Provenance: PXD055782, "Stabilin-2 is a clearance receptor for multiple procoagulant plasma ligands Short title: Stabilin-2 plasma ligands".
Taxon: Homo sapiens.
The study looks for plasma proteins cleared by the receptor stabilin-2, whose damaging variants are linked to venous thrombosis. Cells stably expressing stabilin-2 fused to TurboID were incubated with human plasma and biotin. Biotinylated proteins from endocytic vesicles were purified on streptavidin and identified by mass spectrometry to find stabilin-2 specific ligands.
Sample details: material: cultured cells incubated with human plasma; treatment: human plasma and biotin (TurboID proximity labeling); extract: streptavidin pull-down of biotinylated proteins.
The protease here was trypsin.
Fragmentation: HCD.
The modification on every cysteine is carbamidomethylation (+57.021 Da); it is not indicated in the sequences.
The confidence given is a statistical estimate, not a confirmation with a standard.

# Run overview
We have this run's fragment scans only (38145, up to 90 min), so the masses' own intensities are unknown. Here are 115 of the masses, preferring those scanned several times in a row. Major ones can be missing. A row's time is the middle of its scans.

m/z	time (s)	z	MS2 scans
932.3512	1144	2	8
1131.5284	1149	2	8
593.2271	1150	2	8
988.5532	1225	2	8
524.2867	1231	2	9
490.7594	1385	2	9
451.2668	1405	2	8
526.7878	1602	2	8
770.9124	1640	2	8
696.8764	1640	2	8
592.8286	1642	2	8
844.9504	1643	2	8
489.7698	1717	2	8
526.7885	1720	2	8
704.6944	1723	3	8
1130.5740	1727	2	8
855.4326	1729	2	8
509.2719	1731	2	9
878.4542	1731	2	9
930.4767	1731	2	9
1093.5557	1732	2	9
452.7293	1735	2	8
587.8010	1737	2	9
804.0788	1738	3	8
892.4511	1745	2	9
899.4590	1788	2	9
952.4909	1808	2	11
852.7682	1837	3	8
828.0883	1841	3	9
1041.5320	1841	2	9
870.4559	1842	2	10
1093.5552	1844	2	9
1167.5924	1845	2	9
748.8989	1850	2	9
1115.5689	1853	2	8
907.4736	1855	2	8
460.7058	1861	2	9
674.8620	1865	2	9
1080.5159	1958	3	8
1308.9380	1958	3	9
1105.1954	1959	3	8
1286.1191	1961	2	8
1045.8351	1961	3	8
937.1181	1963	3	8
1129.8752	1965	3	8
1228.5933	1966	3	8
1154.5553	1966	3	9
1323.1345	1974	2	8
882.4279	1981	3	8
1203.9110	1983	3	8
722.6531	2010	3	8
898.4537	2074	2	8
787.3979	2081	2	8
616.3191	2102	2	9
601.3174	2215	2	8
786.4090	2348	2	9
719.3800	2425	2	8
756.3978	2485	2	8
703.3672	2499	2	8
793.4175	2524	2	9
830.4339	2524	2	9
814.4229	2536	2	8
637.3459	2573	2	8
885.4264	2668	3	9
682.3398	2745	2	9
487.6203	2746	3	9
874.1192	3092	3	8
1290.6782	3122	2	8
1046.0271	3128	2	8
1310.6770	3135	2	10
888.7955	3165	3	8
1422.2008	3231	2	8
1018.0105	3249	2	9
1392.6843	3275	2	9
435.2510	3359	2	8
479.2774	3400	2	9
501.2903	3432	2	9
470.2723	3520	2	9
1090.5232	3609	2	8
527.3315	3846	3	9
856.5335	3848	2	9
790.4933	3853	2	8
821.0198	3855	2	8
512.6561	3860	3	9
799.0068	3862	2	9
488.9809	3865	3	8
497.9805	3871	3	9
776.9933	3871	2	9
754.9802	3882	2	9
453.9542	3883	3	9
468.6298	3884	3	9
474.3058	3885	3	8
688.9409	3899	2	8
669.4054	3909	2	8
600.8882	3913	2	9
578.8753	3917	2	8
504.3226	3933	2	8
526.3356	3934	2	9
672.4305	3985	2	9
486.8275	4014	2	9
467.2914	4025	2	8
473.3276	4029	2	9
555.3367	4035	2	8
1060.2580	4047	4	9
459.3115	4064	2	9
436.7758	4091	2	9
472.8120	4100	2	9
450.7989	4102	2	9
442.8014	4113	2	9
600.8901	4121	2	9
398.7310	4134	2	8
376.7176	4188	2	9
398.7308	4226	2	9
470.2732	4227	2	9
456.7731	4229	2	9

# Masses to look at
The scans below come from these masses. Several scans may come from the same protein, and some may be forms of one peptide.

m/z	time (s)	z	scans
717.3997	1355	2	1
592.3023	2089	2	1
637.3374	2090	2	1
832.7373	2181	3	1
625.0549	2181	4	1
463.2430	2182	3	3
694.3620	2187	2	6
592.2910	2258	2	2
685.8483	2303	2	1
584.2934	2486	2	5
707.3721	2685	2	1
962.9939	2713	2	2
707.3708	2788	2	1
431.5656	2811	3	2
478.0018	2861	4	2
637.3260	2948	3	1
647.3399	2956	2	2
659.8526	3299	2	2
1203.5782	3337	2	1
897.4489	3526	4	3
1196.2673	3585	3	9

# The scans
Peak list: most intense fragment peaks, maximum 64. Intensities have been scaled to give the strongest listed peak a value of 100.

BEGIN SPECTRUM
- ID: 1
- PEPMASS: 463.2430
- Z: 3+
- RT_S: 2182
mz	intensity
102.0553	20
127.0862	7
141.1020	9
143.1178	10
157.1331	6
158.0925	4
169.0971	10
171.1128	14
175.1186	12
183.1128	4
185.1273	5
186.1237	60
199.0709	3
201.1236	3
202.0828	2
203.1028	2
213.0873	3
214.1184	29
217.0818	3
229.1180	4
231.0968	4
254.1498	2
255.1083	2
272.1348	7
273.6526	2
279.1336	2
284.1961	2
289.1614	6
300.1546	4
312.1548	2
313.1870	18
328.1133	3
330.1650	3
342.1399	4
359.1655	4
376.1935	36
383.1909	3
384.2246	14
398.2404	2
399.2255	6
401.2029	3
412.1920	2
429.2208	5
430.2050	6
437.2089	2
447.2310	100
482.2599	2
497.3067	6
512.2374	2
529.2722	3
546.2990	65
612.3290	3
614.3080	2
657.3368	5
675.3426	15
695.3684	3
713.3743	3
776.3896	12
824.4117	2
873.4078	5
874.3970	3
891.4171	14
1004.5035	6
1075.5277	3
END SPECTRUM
Call: NVVALDTEVASNR
Probability correct: 99%
Protein: Low-density lipoprotein receptor (LDLR, P01130)
Fragment matches:
mz,ion
102.0553,imm E
143.1178,int(VA-CO)
157.1331,int(AL-CO)
158.0925,y1-NH3
171.1128,int(VA)
175.1186,y1
185.1273,int(AL)
186.1237,a2
199.0709,int(DT-H2O)
201.1236,int(LD-CO)
202.0828,int(SN)
203.1028,int(TE-CO)
213.0873,int(TE-H2O)
214.1184,b2
217.0818,int(DT)
229.1180,int(LD)
231.0968,int(TE)
272.1348,y2-NH3
273.6526,y5^2
284.1961,int(VAL)
289.1614,y2
300.1546,int(ALD)
312.1548,int(LDT-H2O)
313.1870,b3
330.1650,int(LDT)
359.1655,y3-NH3
376.1935,y3
384.2246,b4
399.2255,int(VALD)
401.2029,int(ALDT)
429.2208,y4-H2O
430.2050,y4-NH3
437.2089,y8-H2O^2
447.2310,y4
497.3067,b5
529.2722,y5-NH3
546.2990,y5
612.3290,b6
657.3368,y6-H2O
675.3426,y6
695.3684,b7-H2O
776.3896,y7
824.4117,b8-H2O
873.4078,y8-H2O
874.3970,y8-NH3
891.4171,y8
1004.5035,y9
1075.5277,y10

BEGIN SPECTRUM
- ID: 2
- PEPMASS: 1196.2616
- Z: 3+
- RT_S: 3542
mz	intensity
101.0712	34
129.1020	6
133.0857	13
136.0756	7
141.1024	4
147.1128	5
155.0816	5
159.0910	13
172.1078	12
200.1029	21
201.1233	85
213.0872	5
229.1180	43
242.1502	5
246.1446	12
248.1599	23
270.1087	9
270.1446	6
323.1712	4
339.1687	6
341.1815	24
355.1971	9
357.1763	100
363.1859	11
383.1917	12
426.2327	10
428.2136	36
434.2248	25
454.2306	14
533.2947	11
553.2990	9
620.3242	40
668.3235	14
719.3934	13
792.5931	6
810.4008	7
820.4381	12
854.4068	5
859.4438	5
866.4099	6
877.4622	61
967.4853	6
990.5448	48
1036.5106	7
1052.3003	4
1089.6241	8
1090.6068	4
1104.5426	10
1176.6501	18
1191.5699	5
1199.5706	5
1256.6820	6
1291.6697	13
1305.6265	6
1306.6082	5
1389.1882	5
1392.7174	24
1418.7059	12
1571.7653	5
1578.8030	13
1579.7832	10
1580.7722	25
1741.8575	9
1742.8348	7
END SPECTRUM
Call: DIQAPDGLAVDWIHSNIYWTDSVLGTVSVADTK
Probability correct: 99%
Protein: Low-density lipoprotein receptor (LDLR, P01130)
Fragment matches:
mz,ion
101.0712,imm Q
129.1020,y1-H2O
136.0756,imm Y
147.1128,y1
159.0910,imm W
172.1078,int(QA-CO)
200.1029,int(QA)
201.1233,a2
213.0872,int(PD)
229.1180,b2
242.1502,int(IQ)
248.1599,y2
270.1087,int(PDG)
339.1687,b3-H2O
357.1763,b3
363.1859,y3
383.1917,int(PDGL)
428.2136,b4
434.2248,y4
454.2306,int(PDGLA)
533.2947,y5
553.2990,int(PDGLAV)
620.3242,y6
719.3934,y7
810.4008,b8
820.4381,y8
859.4438,y9-H2O
877.4622,y9
990.5448,y10
1089.6241,y11
1176.6501,y12
1291.6697,y13
1389.1882,y25^2
1392.7174,y14
1571.7653,y29-NH3^2
1578.8030,y15
1741.8575,y16

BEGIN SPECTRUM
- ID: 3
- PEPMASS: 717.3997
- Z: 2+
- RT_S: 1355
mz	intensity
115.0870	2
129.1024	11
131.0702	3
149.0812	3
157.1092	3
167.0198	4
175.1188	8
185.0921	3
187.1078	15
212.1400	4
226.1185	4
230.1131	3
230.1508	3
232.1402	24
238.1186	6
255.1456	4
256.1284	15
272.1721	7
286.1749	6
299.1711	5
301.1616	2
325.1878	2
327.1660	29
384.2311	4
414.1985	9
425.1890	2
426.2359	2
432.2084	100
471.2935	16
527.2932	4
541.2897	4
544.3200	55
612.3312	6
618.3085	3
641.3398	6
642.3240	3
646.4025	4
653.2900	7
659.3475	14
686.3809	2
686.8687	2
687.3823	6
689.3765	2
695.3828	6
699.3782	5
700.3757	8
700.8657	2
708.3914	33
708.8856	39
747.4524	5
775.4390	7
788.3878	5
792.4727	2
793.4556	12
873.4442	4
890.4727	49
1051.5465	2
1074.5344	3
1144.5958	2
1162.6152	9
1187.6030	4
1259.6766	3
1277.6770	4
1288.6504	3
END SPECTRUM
Call: KTLFREN[Deamidated]GSKPR
Probability correct: 99%
Protein: Low-density lipoprotein receptor (LDLR, P01130)
Fragment matches:
mz,ion
157.1092,y1-H2O
175.1188,y1
212.1400,b2-H2O
230.1508,b2
255.1456,y2-NH3
272.1721,y2
527.2932,y5-NH3
544.3200,y5
641.3398,y6-H2O
642.3240,y6-NH3
646.4025,b5
659.3475,y6
708.3914,prec-H2O^2
708.8856,prec-NH3^2
747.4524,a6
775.4390,b6
788.3878,y7
873.4442,b7-NH3
890.4727,b7
1074.5344,y9-NH3
1162.6152,b10
1187.6030,y10-NH3
1259.6766,b11
1288.6504,y11-NH3

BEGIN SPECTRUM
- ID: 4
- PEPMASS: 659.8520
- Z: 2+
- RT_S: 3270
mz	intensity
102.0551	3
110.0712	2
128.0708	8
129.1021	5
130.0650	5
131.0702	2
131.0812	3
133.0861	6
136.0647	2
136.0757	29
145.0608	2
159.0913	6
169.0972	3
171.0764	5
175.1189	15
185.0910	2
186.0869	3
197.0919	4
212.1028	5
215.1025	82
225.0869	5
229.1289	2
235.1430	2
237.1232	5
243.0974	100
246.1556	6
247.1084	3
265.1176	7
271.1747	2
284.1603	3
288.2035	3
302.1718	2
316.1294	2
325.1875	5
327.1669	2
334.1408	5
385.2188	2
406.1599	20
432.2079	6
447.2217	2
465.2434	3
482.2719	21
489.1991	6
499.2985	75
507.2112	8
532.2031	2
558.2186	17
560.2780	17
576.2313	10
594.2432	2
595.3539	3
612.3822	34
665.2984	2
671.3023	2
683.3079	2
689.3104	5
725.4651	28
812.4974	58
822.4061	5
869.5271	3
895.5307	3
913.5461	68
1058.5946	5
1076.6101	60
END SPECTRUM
Call: [Delta:H(2)C(2)]-SEYTSLIPNLR
Probability correct: 85%
Protein: Low-density lipoprotein receptor (LDLR, P01130)
Fragment matches:
mz,ion
102.0551,imm E
136.0757,imm Y
175.1189,y1
212.1028,int(PN)
215.1025,a2
225.0869,b2-H2O
237.1232,int(YT-CO)
243.0974,b2
247.1084,int(YT-H2O)
265.1176,int(YT)
271.1747,y2-NH3
284.1603,int(TSL-H2O)
288.2035,y2
302.1718,int(TSL)
325.1875,int(IPN)
385.2188,y3-NH3
406.1599,b3
482.2719,y4-NH3
489.1991,b4-H2O
499.2985,y4
507.2112,b4
576.2313,b5-H2O
594.2432,b5
595.3539,y5-NH3
612.3822,y5
689.3104,b6-H2O
725.4651,y6
812.4974,y7
895.5307,y8-H2O
913.5461,y8
1058.5946,y9-H2O
1076.6101,y9

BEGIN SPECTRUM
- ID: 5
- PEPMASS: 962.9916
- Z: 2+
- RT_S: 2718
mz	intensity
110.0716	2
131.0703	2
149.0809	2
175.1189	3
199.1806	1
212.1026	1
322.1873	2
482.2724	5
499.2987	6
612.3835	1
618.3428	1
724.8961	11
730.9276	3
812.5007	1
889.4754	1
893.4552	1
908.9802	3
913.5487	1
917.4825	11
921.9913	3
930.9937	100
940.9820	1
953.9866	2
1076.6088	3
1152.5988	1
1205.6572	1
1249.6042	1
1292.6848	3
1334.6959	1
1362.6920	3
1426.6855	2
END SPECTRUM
Against scan 4, the neutral mass is about 606.28 Da heavier. Shared peaks include scan 4's y1, y4, y5, y7, y8 and y9.
Call: M[Oxidation]TLDRSEYTSLIPNLR
Probability correct: 99%
Protein: Low-density lipoprotein receptor (LDLR, P01130)
Fragment matches:
mz,ion
175.1189,y1
482.2724,y4-NH3
499.2987,y4
612.3835,y5
724.8961,y12^2
812.5007,y7
889.4754,y15^2
913.5487,y8
930.9937,prec-CH4SO^2
953.9866,prec-H2O^2
1076.6088,y9
1205.6572,y10
1249.6042,b11-CH4SO
1292.6848,y11
1362.6920,b12-CH4SO
1426.6855,b12

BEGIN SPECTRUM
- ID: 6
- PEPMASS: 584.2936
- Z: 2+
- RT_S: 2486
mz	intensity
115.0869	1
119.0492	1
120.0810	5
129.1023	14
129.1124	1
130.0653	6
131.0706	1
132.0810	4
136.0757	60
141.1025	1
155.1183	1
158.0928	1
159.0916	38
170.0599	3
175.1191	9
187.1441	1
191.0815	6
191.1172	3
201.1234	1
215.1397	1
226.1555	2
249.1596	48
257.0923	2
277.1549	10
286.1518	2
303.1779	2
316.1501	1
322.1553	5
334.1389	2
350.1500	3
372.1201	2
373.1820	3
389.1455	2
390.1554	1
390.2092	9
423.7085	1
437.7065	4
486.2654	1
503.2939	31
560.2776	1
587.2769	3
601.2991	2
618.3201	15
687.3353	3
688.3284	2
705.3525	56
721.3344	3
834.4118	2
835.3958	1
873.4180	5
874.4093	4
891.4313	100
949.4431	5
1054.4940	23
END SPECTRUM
Call: IYWSDLSQR
Probability correct: 99%
Protein: Low-density lipoprotein receptor (LDLR, P01130)
Fragment matches:
mz,ion
129.1124,imm R
136.0757,imm Y
158.0928,y1-NH3
159.0916,imm W
175.1191,y1
201.1234,int(LS)
249.1596,a2
277.1549,b2
286.1518,y2-NH3
303.1779,y2
316.1501,int(SDL)
322.1553,int(YW-CO)
350.1500,int(YW)
373.1820,y3-NH3
389.1455,int(WSD)
390.2092,y3
437.7065,y7-NH3^2
486.2654,y4-NH3
503.2939,y4
601.2991,y5-NH3
618.3201,y5
687.3353,y6-H2O
688.3284,y6-NH3
705.3525,y6
873.4180,y7-H2O
874.4093,y7-NH3
891.4313,y7
1054.4940,y8

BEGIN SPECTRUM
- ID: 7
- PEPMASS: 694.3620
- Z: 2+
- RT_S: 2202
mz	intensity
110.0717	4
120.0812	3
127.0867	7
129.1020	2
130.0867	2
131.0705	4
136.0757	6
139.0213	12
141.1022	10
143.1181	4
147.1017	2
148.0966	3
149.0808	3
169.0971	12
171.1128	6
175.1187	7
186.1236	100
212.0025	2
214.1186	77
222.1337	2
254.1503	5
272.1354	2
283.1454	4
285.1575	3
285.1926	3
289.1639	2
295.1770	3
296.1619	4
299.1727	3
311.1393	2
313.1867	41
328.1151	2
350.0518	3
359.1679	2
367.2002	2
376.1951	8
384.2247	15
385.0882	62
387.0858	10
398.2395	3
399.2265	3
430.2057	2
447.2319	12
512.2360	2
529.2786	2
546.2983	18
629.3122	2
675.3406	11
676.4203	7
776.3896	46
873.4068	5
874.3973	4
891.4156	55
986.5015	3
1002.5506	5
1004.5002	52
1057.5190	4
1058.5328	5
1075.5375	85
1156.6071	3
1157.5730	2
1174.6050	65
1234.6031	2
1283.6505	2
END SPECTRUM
Same neutral mass as scan 1, in a different charge state and at about the same time. Recurring here: scan 1's y3, y4, y5, y6, y7, y8, y9 and y10.
Call: NVVALDTEVASNR
Probability correct: 99%
Protein: Low-density lipoprotein receptor (LDLR, P01130)
Fragment matches:
mz,ion
143.1181,int(VA-CO)
171.1128,int(VA)
175.1187,y1
186.1236,a2
214.1186,b2
272.1354,y2-NH3
285.1926,a3
289.1639,y2
295.1770,b3-H2O
296.1619,b3-NH3
313.1867,b3
359.1679,y3-NH3
367.2002,b4-NH3
376.1951,y3
384.2247,b4
399.2265,int(VALD)
430.2057,y4-NH3
447.2319,y4
546.2983,y5
675.3406,y6
776.3896,y7
873.4068,y8-H2O
874.3973,y8-NH3
891.4156,y8
1004.5002,y9
1057.5190,y10-H2O
1075.5375,y10
1157.5730,y11-NH3
1174.6050,y11

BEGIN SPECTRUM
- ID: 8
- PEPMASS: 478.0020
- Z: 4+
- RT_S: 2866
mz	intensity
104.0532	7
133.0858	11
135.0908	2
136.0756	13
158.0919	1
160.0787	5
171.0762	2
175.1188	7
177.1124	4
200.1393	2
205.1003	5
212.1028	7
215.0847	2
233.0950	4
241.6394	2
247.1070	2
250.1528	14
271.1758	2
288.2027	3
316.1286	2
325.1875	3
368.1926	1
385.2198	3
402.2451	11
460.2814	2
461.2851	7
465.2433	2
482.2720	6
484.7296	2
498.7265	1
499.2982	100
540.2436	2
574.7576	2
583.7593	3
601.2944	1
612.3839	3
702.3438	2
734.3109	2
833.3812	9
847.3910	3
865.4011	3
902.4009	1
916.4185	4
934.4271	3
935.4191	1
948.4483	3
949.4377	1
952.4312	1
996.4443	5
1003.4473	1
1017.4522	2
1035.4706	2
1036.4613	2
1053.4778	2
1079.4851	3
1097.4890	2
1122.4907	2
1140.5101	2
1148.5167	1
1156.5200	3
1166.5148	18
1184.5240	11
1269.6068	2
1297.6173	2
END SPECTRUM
Against scan 5, this peptide measures about 15.99 Da lighter. The peaks in common include scan 5's y1, y4 and y5.
Call: MTLDRSEYTSLIPNLR
Probability correct: 99%
Protein: Low-density lipoprotein receptor (LDLR, P01130)
Fragment matches:
mz,ion
104.0532,imm M
136.0756,imm Y
158.0919,y1-NH3
175.1188,y1
205.1003,a2
212.1028,int(PN)
215.0847,b2-H2O
233.0950,b2
241.6394,y4-NH3^2
250.1528,y4^2
271.1758,y2-NH3
288.2027,y2
325.1875,int(IPN)
385.2198,y3-NH3
402.2451,y3
482.2720,y4-NH3
498.7265,b8^2
499.2982,y4
540.2436,b9-H2O^2
583.7593,b10-H2O^2
612.3839,y5
833.3812,b7
996.4443,b8
1079.4851,b9-H2O
1097.4890,b9
1166.5148,b10-H2O
1184.5240,b10
1269.6068,a11
1297.6173,b11

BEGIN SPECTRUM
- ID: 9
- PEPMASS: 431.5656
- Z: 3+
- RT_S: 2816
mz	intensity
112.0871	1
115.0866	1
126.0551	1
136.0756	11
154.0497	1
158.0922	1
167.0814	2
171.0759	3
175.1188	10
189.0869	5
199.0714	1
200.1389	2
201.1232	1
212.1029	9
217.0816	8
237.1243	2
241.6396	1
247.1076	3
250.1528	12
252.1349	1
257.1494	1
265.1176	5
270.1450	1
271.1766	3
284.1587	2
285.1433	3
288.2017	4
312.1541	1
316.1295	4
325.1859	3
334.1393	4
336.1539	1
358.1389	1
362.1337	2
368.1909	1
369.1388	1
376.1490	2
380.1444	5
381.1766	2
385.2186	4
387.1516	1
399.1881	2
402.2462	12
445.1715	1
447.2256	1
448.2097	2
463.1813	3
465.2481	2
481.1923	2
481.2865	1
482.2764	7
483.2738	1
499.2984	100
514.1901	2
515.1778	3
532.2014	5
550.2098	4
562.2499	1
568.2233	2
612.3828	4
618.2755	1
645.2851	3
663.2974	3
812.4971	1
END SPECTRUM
Relative to scan 4, the neutral mass is about 26.01 Da lighter. Recurring here: that scan's y1, y2, y4, y5 and y7. Moved by the same mass: scan 4's b2 to 217.0816, b3 to 380.1444, b4 to 481.1923, b5 to 568.2233.
Call: SEYTSLIPNLR
Probability correct: 99%
Protein: Low-density lipoprotein receptor (LDLR, P01130)
Fragment matches:
mz,ion
112.0871,imm R-NH3
136.0756,imm Y
158.0922,y1-NH3
175.1188,y1
189.0869,a2
199.0714,b2-H2O
201.1232,int(SL)
212.1029,int(PN)
217.0816,b2
237.1243,int(YT-CO)
241.6396,y4-NH3^2
247.1076,int(YT-H2O)
250.1528,y4^2
265.1176,int(YT)
271.1766,y2-NH3
288.2017,y2
325.1859,int(IPN)
362.1337,b3-H2O
380.1444,b3
385.2186,y3-NH3
402.2462,y3
463.1813,b4-H2O
481.1923,b4
481.2865,y4-H2O
482.2764,y4-NH3
499.2984,y4
550.2098,b5-H2O
568.2233,b5
612.3828,y5
663.2974,b6-H2O
812.4971,y7

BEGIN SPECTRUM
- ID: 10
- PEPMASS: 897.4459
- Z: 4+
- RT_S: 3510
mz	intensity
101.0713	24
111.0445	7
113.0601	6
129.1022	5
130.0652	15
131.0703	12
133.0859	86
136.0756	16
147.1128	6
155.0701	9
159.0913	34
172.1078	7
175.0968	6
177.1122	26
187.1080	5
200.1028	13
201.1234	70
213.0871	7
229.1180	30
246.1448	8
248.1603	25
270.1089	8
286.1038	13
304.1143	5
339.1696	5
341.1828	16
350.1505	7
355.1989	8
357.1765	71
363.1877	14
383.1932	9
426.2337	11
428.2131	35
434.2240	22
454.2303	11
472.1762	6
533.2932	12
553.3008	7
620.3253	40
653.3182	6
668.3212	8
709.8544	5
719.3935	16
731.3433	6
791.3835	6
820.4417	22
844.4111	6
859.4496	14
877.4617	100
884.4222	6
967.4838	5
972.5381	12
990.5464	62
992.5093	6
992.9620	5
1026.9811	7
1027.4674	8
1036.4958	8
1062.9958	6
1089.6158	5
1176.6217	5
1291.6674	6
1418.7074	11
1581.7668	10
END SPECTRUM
Same neutral mass as scan 2, at another charge. Shared peaks include that scan's y5, y6, y7, y8, y9, y10, y11 and y13.
Call: DIQAPDGLAVDWIHSNIYWTDSVLGTVSVADTK
Probability correct: 90%
Protein: Low-density lipoprotein receptor (LDLR, P01130)
Fragment matches:
mz,ion
101.0713,imm Q
129.1022,y1-H2O
136.0756,imm Y
147.1128,y1
159.0913,imm W
172.1078,int(QA-CO)
187.1080,int(SV)
200.1028,int(QA)
201.1234,a2
213.0871,int(PD)
229.1180,b2
248.1603,y2
270.1089,int(PDG)
286.1038,int(TDS-H2O)
304.1143,int(TDS)
339.1696,b3-H2O
350.1505,int(YW)
357.1765,b3
363.1877,y3
383.1932,int(PDGL)
428.2131,b4
434.2240,y4
454.2303,int(PDGLA)
533.2932,y5
553.3008,int(PDGLAV)
620.3253,y6
719.3935,y7
820.4417,y8
859.4496,y9-H2O
877.4617,y9
972.5381,y10-H2O
990.5464,y10
1089.6158,y11
1291.6674,y13

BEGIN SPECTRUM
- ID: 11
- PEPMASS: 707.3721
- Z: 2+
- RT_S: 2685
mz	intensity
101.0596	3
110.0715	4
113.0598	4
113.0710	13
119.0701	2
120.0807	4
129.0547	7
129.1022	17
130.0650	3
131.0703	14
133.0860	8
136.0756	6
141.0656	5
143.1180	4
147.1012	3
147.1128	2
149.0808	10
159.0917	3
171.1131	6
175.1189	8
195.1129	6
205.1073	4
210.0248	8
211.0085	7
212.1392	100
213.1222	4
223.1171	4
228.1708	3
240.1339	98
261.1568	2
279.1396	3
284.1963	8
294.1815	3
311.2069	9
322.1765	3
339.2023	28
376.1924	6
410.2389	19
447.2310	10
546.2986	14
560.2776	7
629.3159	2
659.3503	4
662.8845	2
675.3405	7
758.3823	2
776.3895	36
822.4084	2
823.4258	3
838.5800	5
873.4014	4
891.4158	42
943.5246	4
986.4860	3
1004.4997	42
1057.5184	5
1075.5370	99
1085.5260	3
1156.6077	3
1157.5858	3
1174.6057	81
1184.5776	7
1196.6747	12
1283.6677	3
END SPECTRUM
Compared with scan 7, this peptide measures about 26.02 Da heavier. Shared peaks include scan 7's y4, y5, y6, y7, y8, y9, y10 and y11. Shifted by that mass: scan 7's b2 to 240.1339, b3 to 339.2023, b4 to 410.2389.
Call: [Delta:H(2)C(2)]-NVVALDTEVASNR
Probability correct: 85%
Protein: Low-density lipoprotein receptor (LDLR, P01130)
Fragment matches:
mz,ion
113.0710,a1
141.0656,b1
143.1180,int(VA-CO)
171.1131,int(VA)
175.1189,y1
212.1392,a2
240.1339,b2
284.1963,int(VAL)
311.2069,a3
322.1765,b3-NH3
339.2023,b3
376.1924,y3
410.2389,b4
447.2310,y4
546.2986,y5
675.3405,y6
758.3823,y7-H2O
776.3895,y7
873.4014,y8-H2O
891.4158,y8
986.4860,y9-H2O
1004.4997,y9
1057.5184,y10-H2O
1075.5370,y10
1157.5858,y11-NH3
1174.6057,y11

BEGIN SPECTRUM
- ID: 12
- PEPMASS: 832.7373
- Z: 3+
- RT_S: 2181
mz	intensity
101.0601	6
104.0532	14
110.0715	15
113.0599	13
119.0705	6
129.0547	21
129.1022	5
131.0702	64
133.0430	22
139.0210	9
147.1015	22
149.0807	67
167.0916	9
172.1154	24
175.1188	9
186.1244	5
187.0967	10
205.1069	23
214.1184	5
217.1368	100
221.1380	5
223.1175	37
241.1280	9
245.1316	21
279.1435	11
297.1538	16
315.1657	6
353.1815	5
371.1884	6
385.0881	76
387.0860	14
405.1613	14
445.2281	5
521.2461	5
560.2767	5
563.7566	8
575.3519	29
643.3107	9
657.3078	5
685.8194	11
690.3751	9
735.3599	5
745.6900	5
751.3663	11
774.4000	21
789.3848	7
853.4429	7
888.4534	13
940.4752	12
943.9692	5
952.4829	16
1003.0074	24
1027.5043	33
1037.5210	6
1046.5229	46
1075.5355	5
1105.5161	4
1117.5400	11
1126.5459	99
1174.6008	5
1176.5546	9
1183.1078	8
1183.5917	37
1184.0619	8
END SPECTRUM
Call: MICSTQLDRAHGVSSYDTVISR
Probability correct: 99%
Protein: Low-density lipoprotein receptor (LDLR, P01130)
Fragment matches:
mz,ion
104.0532,imm M
110.0715,imm H
133.0430,imm C(cam)
175.1188,y1
217.1368,a2
245.1316,b2
405.1613,b3
575.3519,y5
657.3078,b11^2
685.8194,b12^2
690.3751,y6
735.3599,b13^2
751.3663,y20^3
774.4000,y14^2
853.4429,y7
888.4534,y16^2
940.4752,y8
943.9692,y17-NH3^2
952.4829,y17^2
1003.0074,y18^2
1027.5043,y9
1037.5210,y19-H2O^2
1046.5229,y19^2
1105.5161,b9
1117.5400,y20-H2O^2
1126.5459,y20^2
1176.5546,b10
1183.5917,y11

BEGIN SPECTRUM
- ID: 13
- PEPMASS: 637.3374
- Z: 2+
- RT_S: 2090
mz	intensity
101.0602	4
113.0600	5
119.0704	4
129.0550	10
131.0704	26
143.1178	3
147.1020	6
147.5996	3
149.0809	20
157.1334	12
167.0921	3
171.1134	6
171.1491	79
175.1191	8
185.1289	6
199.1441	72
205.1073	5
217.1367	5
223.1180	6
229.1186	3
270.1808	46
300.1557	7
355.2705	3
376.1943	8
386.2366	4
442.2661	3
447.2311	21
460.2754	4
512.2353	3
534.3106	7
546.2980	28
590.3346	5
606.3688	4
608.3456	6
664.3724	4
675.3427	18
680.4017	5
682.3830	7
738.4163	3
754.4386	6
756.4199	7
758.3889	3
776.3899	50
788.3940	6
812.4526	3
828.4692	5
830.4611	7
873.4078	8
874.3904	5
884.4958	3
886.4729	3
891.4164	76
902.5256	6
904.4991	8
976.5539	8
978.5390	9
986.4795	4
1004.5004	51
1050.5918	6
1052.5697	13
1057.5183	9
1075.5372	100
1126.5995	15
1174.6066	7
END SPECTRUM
Relative to scan 1, this peptide measures about 114.05 Da lighter. The peaks in common include that scan's y3, y4, y5, y6, y7, y8, y9 and y10. Shifted by that mass: that scan's b3 to 199.1441 (b2 here), b4 to 270.1808 (b3 here).
Call: VVALDTEVASNR
Probability correct: 99%
Protein: Low-density lipoprotein receptor (LDLR, P01130)
Fragment matches:
mz,ion
143.1178,int(VA-CO)
157.1334,int(AL-CO)
171.1134,int(VA)
171.1491,a2
175.1191,y1
185.1289,int(AL)
199.1441,b2
229.1186,int(LD)
270.1808,b3
300.1557,int(ALD)
376.1943,y3
447.2311,y4
546.2980,y5
675.3427,y6
776.3899,y7
873.4078,y8-H2O
874.3904,y8-NH3
891.4164,y8
1004.5004,y9
1057.5183,y10-H2O
1075.5372,y10
1174.6066,y11

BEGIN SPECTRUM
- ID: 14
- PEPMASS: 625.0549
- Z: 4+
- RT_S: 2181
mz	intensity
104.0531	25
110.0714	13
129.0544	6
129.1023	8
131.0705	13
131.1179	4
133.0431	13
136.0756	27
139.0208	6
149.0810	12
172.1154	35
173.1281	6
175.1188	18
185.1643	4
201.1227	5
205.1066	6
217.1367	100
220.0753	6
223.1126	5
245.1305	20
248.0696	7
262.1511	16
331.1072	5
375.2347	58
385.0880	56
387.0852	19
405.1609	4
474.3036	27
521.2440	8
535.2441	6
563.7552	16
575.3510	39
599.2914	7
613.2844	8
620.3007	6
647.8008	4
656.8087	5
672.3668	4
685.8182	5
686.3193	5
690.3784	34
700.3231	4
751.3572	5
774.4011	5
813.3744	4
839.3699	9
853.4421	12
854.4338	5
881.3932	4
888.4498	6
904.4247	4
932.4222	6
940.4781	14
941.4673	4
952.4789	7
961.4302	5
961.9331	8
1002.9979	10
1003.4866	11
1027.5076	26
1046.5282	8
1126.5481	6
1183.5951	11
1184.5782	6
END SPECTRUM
Call: MICSTQLDRAHGVSSYDTVISR selected as M+1
Probability correct: 99%
Protein: Low-density lipoprotein receptor (LDLR, P01130)
Fragment matches:
mz,ion
104.0531,imm M
110.0714,imm H
133.0431,imm C(cam)
136.0756,imm Y
173.1281,int(TV-CO)
175.1188,y1
201.1227,int(TV)
217.1367,a2
220.0753,int(CS-CO)
245.1305,b2
248.0696,int(CS)
262.1511,y2
375.2347,y3
405.1609,b3
474.3036,y4
575.3510,y5
620.3007,prec-H2O^4
672.3668,y6-H2O
685.8182,b12^2
686.3193,b12^2 M+1
690.3784,y6
751.3572,y20^3
774.4011,y14^2
813.3744,b15-H2O^2
853.4421,y7
888.4498,y16^2
940.4781,y8
952.4789,y17^2
961.4302,b17^2
961.9331,b17^2 M+1
1002.9979,y18^2
1027.5076,y9
1046.5282,y19^2
1126.5481,y20^2
1183.5951,y11

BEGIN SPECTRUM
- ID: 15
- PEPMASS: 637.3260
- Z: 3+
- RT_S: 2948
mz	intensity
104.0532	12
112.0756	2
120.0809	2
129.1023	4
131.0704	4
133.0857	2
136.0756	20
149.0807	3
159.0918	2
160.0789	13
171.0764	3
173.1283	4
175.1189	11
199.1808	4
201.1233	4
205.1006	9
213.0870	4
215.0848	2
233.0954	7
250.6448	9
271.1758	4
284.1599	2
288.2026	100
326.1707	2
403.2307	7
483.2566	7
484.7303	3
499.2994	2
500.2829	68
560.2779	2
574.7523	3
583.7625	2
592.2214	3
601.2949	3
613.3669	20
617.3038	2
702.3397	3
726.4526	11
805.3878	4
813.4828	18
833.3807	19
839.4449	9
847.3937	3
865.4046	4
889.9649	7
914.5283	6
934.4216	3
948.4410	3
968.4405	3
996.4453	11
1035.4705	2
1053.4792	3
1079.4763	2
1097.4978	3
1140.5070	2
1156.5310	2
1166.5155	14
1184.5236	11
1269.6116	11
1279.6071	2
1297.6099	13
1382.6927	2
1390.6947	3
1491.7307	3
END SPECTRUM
Against scan 8, this peptide measures about 0.98 Da heavier. Shared peaks include scan 8's b2, b7, b8, b9, b10, b11, y1 and y2. Shifted by that mass, divided by the ion's charge: that scan's y3 to 403.2307, y4 to 500.2829, y4^2 to 250.6448, y5 to 613.3669.
Call: MTLDRSEYTSLIPN[Deamidated]LR
Probability correct: 99%
Protein: Low-density lipoprotein receptor (LDLR, P01130)
Fragment matches:
mz,ion
104.0532,imm M
136.0756,imm Y
173.1283,int(SL-CO)
175.1189,y1
201.1233,int(SL)
205.1006,a2
213.0870,int(PN[Deamidated])
215.0848,b2-H2O
233.0954,b2
250.6448,y4^2
271.1758,y2-NH3
288.2026,y2
326.1707,int(IPN[Deamidated])
403.2307,y3
483.2566,y4-NH3
500.2829,y4
583.7625,b10-H2O^2
613.3669,y5
617.3038,b5
726.4526,y6
805.3878,a7
813.4828,y7
833.3807,b7
839.4449,y14^2
889.9649,y15^2
914.5283,y8
996.4453,b8
1079.4763,b9-H2O
1097.4978,b9
1156.5310,a10
1166.5155,b10-H2O
1184.5236,b10
1269.6116,a11
1279.6071,b11-H2O
1297.6099,b11

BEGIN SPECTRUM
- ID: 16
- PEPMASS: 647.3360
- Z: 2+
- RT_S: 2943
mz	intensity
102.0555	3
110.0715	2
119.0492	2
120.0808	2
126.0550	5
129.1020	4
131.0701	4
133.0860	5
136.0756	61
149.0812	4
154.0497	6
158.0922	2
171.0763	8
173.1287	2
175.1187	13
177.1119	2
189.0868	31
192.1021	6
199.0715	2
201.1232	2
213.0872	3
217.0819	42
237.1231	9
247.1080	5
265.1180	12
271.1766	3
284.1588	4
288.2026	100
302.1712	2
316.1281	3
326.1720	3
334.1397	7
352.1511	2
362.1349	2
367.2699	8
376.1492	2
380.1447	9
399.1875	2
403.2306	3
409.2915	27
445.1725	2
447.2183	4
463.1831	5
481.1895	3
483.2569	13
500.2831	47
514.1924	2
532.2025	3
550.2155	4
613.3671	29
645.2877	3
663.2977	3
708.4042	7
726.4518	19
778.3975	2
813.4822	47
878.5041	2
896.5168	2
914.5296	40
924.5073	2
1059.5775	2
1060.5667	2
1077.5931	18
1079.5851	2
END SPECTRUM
Compared with scan 9, the neutral mass is about 0.98 Da heavier. Recurring here: that scan's b2, b3, b4, y1 and y2. Moved by the same mass: scan 9's y3 to 403.2306, y4 to 500.2831, y5 to 613.3671, y7 to 813.4822.
Call: SEYTSLIPN[Deamidated]LR
Probability correct: 99%
Protein: Low-density lipoprotein receptor (LDLR, P01130)
Fragment matches:
mz,ion
102.0555,imm E
136.0756,imm Y
158.0922,y1-NH3
173.1287,int(SL-CO)
175.1187,y1
189.0868,a2
199.0715,b2-H2O
201.1232,int(SL)
213.0872,int(PN[Deamidated])
217.0819,b2
237.1231,int(YT-CO)
247.1080,int(YT-H2O)
265.1180,int(YT)
271.1766,y2-NH3
284.1588,int(TSL-H2O)
288.2026,y2
302.1712,int(TSL)
326.1720,int(IPN[Deamidated])
352.1511,a3
362.1349,b3-H2O
380.1447,b3
403.2306,y3
463.1831,b4-H2O
481.1895,b4
483.2569,y4-NH3
500.2831,y4
550.2155,b5-H2O
613.3671,y5
663.2977,b6-H2O
726.4518,y6
813.4822,y7
896.5168,y8-H2O
914.5296,y8
1059.5775,y9-H2O
1060.5667,y9-NH3
1077.5931,y9

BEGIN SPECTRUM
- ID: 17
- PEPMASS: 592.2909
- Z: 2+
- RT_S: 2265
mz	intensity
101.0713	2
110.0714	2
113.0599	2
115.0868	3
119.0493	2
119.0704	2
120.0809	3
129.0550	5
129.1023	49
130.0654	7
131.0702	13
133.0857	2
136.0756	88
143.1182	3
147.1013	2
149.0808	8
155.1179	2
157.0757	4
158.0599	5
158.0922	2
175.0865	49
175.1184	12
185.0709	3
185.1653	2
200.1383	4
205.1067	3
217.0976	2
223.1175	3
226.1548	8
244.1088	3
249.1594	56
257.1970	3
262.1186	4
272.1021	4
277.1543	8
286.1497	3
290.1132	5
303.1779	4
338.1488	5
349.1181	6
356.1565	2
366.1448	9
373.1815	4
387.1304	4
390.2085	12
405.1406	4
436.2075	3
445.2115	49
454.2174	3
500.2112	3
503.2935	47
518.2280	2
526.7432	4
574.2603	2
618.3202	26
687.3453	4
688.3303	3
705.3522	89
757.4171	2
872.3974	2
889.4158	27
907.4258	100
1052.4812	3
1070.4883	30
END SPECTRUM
Relative to scan 6, the neutral mass is about 15.99 Da heavier. Recurring here: scan 6's b2, y1, y2, y3, y4, y5 and y6. Shifted by that mass: that scan's y7 to 907.4258, y8 to 1070.4883.
Call: IYW[Oxidation]SDLSQR
Probability correct: 90%
Protein: Low-density lipoprotein receptor (LDLR, P01130)
Fragment matches:
mz,ion
101.0713,imm Q
136.0756,imm Y
158.0922,y1-NH3
175.1184,y1
249.1594,a2
262.1186,int(W[Oxidation]S-CO)
272.1021,int(W[Oxidation]S-H2O)
277.1543,b2
286.1497,y2-NH3
290.1132,int(W[Oxidation]S)
303.1779,y2
338.1488,int(YW[Oxidation]-CO)
366.1448,int(YW[Oxidation])
373.1815,y3-NH3
387.1304,int(W[Oxidation]SD-H2O)
390.2085,y3
405.1406,int(W[Oxidation]SD)
445.2115,y7-H2O^2
454.2174,y7^2
503.2935,y4
518.2280,int(W[Oxidation]SDL)
526.7432,y8-H2O^2
618.3202,y5
687.3453,y6-H2O
688.3303,y6-NH3
705.3522,y6
889.4158,y7-H2O
907.4258,y7
1052.4812,y8-H2O
1070.4883,y8

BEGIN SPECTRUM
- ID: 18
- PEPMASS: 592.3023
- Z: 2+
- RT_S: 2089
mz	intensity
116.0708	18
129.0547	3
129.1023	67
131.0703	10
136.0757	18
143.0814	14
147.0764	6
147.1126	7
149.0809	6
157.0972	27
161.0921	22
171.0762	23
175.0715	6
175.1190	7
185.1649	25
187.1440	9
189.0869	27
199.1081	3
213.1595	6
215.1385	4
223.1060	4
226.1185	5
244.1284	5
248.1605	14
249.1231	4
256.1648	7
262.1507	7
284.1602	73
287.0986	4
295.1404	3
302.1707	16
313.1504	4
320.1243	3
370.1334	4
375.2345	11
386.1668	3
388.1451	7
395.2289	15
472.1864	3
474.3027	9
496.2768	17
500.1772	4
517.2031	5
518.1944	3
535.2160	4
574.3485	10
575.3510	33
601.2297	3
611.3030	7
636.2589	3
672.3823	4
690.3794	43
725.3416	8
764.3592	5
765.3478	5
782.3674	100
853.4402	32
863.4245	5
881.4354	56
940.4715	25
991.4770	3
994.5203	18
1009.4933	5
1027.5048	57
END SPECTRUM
Compared with scan 12, the neutral mass is about 1312.60 Da lighter. The peaks in common include that scan's y1, y5, y6, y7, y8 and y9.
Call: GVSSYDTVISR
Probability correct: 99%
Protein: Low-density lipoprotein receptor (LDLR, P01130)
Fragment matches:
mz,ion
129.1023,a2
136.0757,imm Y
157.0972,b2
175.1190,y1
226.1185,b3-H2O
244.1284,b3
262.1507,y2
313.1504,b4-H2O
375.2345,y3
474.3027,y4
575.3510,y5
690.3794,y6
853.4402,y7
940.4715,y8
991.4770,b10-H2O
1027.5048,y9

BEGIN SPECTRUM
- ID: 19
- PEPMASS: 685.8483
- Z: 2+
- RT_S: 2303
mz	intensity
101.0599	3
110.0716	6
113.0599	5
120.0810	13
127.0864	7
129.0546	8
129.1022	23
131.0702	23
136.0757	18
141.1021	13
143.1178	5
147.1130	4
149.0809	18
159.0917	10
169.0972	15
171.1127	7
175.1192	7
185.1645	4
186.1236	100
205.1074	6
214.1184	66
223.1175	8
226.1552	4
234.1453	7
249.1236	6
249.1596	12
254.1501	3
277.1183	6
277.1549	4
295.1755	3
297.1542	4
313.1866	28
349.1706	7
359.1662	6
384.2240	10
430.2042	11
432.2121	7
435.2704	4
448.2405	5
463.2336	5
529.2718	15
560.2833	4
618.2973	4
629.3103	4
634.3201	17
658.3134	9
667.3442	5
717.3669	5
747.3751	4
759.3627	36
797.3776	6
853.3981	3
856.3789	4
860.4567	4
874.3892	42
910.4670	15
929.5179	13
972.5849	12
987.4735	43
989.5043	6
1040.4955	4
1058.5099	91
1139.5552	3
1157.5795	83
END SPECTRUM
Relative to scan 1, this peptide measures about 17.03 Da lighter. The peaks in common include that scan's b2, b3, b4 and y1. Moved by the same mass: that scan's y3 to 359.1662, y4 to 430.2042, y5 to 529.2718, y6 to 658.3134, y7 to 759.3627.
Call: NVVALDTEVASN[Ammonia-loss]R
Probability correct: 70%
Protein: Low-density lipoprotein receptor (LDLR, P01130), if the peptide is right
Fragment matches:
mz,ion
143.1178,int(VA-CO)
171.1127,int(VA)
175.1192,y1
186.1236,a2
214.1184,b2
295.1755,b3-H2O
313.1866,b3
359.1662,y3
384.2240,b4
430.2042,y4
529.2718,y5
658.3134,y6
759.3627,y7
856.3789,y8-H2O
874.3892,y8
987.4735,y9
1040.4955,y10-H2O
1058.5099,y10
1157.5795,y11

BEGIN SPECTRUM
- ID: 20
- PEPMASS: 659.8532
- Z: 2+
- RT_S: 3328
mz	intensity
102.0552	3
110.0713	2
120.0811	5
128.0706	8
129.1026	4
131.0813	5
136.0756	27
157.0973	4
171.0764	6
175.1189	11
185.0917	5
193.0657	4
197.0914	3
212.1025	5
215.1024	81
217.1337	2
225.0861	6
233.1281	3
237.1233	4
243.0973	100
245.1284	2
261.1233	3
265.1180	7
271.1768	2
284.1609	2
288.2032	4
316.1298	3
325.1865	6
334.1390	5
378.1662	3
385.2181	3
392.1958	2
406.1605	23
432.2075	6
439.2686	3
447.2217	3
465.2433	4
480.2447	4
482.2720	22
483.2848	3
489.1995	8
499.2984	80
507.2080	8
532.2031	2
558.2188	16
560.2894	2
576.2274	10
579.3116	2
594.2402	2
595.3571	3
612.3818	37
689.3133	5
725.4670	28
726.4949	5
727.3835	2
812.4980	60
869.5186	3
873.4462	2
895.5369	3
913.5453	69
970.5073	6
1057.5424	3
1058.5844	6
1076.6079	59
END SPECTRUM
The same precursor as scan 4. Recurring here: scan 4's y1, y2, y4, y5, y6, y7, y8 and y9.
Call: [Delta:H(2)C(2)]-SEYTSLIPNLR
Probability correct: 85%
Protein: Low-density lipoprotein receptor (LDLR, P01130)
Fragment matches:
mz,ion
102.0552,imm E
136.0756,imm Y
175.1189,y1
212.1025,int(PN)
215.1024,a2
225.0861,b2-H2O
237.1233,int(YT-CO)
243.0973,b2
265.1180,int(YT)
271.1768,y2-NH3
288.2032,y2
325.1865,int(IPN)
378.1662,a3
385.2181,y3-NH3
406.1605,b3
482.2720,y4-NH3
489.1995,b4-H2O
499.2984,y4
507.2080,b4
576.2274,b5-H2O
594.2402,b5
595.3571,y5-NH3
612.3818,y5
689.3133,b6-H2O
725.4670,y6
812.4980,y7
895.5369,y8-H2O
913.5453,y8
1076.6079,y9

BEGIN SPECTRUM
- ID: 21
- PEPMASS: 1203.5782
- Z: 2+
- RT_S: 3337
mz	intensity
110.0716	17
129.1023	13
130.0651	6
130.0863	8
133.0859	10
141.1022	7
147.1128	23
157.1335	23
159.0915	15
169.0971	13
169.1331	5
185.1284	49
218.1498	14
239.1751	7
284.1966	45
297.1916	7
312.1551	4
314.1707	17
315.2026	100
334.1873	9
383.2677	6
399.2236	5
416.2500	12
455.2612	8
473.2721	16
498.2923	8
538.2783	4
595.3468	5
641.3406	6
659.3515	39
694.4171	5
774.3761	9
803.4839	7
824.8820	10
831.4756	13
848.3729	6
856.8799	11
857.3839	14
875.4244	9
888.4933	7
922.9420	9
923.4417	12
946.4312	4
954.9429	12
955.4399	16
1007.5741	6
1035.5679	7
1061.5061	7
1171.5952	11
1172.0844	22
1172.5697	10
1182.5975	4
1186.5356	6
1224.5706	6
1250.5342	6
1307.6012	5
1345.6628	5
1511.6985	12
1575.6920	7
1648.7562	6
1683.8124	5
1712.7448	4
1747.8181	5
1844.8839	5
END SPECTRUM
Call: AIVVDPVHGFM[Oxidation]YWTDWGTPAK
Probability correct: 99%
Protein: Low-density lipoprotein receptor (LDLR, P01130)
Fragment matches:
mz,ion
110.0716,imm H
129.1023,y1-H2O
130.0863,y1-NH3
141.1022,int(PA-CO)
147.1128,y1
157.1335,a2
159.0915,imm W
169.0971,int(PA)
185.1284,b2
218.1498,y2
284.1966,b3
297.1916,y3-H2O
312.1551,int(VDP)
314.1707,int(VVD)
315.2026,y3
334.1873,int(PVH)
383.2677,b4
399.2236,y4-NH3
416.2500,y4
455.2612,y5-H2O
473.2721,y5
498.2923,b5
538.2783,int(PVHGF)
595.3468,b6
641.3406,y6-H2O
659.3515,y6
694.4171,b7
774.3761,y7
824.8820,y14-CH4SO^2
831.4756,b8
848.3729,y14-NH3^2
856.8799,y14^2
857.3839,y14^2 M+1
875.4244,y8
888.4933,b9
922.9420,y16-CH4SO^2
923.4417,y16-CH4SO^2 M+1
946.4312,y16-NH3^2
954.9429,y16^2
955.4399,y16^2 M+1
1007.5741,a10
1035.5679,b10
1061.5061,y9
1182.5975,b11
1224.5706,y10
1307.6012,y11-CH4SO
1345.6628,b12
1511.6985,y13-CH4SO
1575.6920,y13
1648.7562,y14-CH4SO
1683.8124,b15-CH4SO
1712.7448,y14
1747.8181,b15
1844.8839,y16-CH4SO

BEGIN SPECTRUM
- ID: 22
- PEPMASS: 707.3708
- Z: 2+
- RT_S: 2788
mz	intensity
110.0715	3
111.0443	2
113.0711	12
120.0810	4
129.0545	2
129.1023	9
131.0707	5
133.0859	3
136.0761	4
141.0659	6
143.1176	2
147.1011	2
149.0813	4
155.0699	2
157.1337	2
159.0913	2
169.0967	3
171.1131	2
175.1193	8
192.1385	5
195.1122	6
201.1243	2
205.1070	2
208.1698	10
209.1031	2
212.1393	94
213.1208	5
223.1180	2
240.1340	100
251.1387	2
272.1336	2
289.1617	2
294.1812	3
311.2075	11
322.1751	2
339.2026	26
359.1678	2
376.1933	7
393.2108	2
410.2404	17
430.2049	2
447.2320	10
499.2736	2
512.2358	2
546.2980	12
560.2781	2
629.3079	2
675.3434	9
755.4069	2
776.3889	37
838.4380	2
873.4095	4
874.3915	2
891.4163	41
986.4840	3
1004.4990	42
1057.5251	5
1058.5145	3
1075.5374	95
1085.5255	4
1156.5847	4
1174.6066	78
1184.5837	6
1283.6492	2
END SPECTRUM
Same precursor as scan 11, but 2 min later. Shared peaks include that scan's y4, y5, y6, y7, y8, y9, y10 and y11.
Call: [Delta:H(2)C(2)]-NVVALDTEVASNR
Probability correct: 85%
Protein: Low-density lipoprotein receptor (LDLR, P01130)
Fragment matches:
mz,ion
113.0711,a1
141.0659,b1
143.1176,int(VA-CO)
171.1131,int(VA)
175.1193,y1
212.1393,a2
240.1340,b2
272.1336,y2-NH3
289.1617,y2
311.2075,a3
322.1751,b3-NH3
339.2026,b3
359.1678,y3-NH3
376.1933,y3
393.2108,b4-NH3
410.2404,b4
430.2049,y4-NH3
447.2320,y4
546.2980,y5
675.3434,y6
776.3889,y7
873.4095,y8-H2O
874.3915,y8-NH3
891.4163,y8
986.4840,y9-H2O
1004.4990,y9
1057.5251,y10-H2O
1058.5145,y10-NH3
1075.5374,y10
1156.5847,y11-H2O
1174.6066,y11

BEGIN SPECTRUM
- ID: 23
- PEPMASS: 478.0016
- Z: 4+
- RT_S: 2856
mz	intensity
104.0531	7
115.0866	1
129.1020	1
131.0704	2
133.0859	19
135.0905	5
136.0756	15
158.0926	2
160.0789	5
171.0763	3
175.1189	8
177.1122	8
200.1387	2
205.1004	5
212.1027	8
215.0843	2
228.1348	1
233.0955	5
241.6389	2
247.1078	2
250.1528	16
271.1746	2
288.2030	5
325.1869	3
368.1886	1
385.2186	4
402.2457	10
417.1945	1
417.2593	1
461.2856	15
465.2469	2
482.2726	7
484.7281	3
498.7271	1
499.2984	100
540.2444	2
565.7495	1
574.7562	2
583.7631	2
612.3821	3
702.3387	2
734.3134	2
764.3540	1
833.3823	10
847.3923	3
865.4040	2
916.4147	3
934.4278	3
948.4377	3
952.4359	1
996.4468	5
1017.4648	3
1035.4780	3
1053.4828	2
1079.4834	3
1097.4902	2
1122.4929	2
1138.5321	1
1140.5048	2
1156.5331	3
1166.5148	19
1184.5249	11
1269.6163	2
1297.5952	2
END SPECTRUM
The same precursor as scan 8 and at about the same time. Recurring here: that scan's b9, b10, y1, y2, y3, y4, y4^2 and y5.
Call: MTLDRSEYTSLIPNLR
Probability correct: 99%
Protein: Low-density lipoprotein receptor (LDLR, P01130)
Fragment matches:
mz,ion
104.0531,imm M
136.0756,imm Y
158.0926,y1-NH3
175.1189,y1
200.1387,int(NL-CO)
205.1004,a2
212.1027,int(PN)
215.0843,b2-H2O
228.1348,int(NL)
233.0955,b2
241.6389,y4-NH3^2
250.1528,y4^2
271.1746,y2-NH3
288.2030,y2
325.1869,int(IPN)
385.2186,y3-NH3
402.2457,y3
417.1945,b7^2
482.2726,y4-NH3
498.7271,b8^2
499.2984,y4
540.2444,b9-H2O^2
583.7631,b10-H2O^2
612.3821,y5
833.3823,b7
996.4468,b8
1079.4834,b9-H2O
1097.4902,b9
1156.5331,a10
1166.5148,b10-H2O
1184.5249,b10

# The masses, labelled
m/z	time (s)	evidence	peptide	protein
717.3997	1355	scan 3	KTLFREN[Deamidated]GSKPR	LDLR
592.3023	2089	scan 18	GVSSYDTVISR	LDLR
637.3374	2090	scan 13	VVALDTEVASNR	LDLR
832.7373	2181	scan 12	MICSTQLDRAHGVSSYDTVISR	LDLR
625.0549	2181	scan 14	MICSTQLDRAHGVSSYDTVISR selected as M+1	LDLR
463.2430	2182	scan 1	NVVALDTEVASNR	LDLR
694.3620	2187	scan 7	NVVALDTEVASNR	LDLR
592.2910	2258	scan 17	IYW[Oxidation]SDLSQR	LDLR
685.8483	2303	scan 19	NVVALDTEVASN[Ammonia-loss]R (uncertain)	LDLR, if the peptide is right
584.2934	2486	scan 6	IYWSDLSQR	LDLR
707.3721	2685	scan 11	[Delta:H(2)C(2)]-NVVALDTEVASNR	LDLR
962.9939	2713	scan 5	M[Oxidation]TLDRSEYTSLIPNLR	LDLR
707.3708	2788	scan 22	[Delta:H(2)C(2)]-NVVALDTEVASNR	LDLR
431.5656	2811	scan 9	SEYTSLIPNLR	LDLR
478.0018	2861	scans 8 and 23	MTLDRSEYTSLIPNLR	LDLR
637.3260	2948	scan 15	MTLDRSEYTSLIPN[Deamidated]LR	LDLR
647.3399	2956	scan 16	SEYTSLIPN[Deamidated]LR	LDLR
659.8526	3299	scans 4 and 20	[Delta:H(2)C(2)]-SEYTSLIPNLR	LDLR
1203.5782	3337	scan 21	AIVVDPVHGFM[Oxidation]YWTDWGTPAK	LDLR
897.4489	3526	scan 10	DIQAPDGLAVDWIHSNIYWTDSVLGTVSVADTK	LDLR
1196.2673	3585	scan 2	DIQAPDGLAVDWIHSNIYWTDSVLGTVSVADTK	LDLR

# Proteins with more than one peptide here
- Scans 1, 2, 3, 4, 5, 6, 7, 8, 9, 10, 11, 12, 13, 14, 15, 16, 17, 18, 20, 21, 22 and 23: 10 peptides of Low-density lipoprotein receptor (LDLR, P01130). These scans cover residues 412-504 and 509-541 of its 860 residues. Scan 19 may belong here too.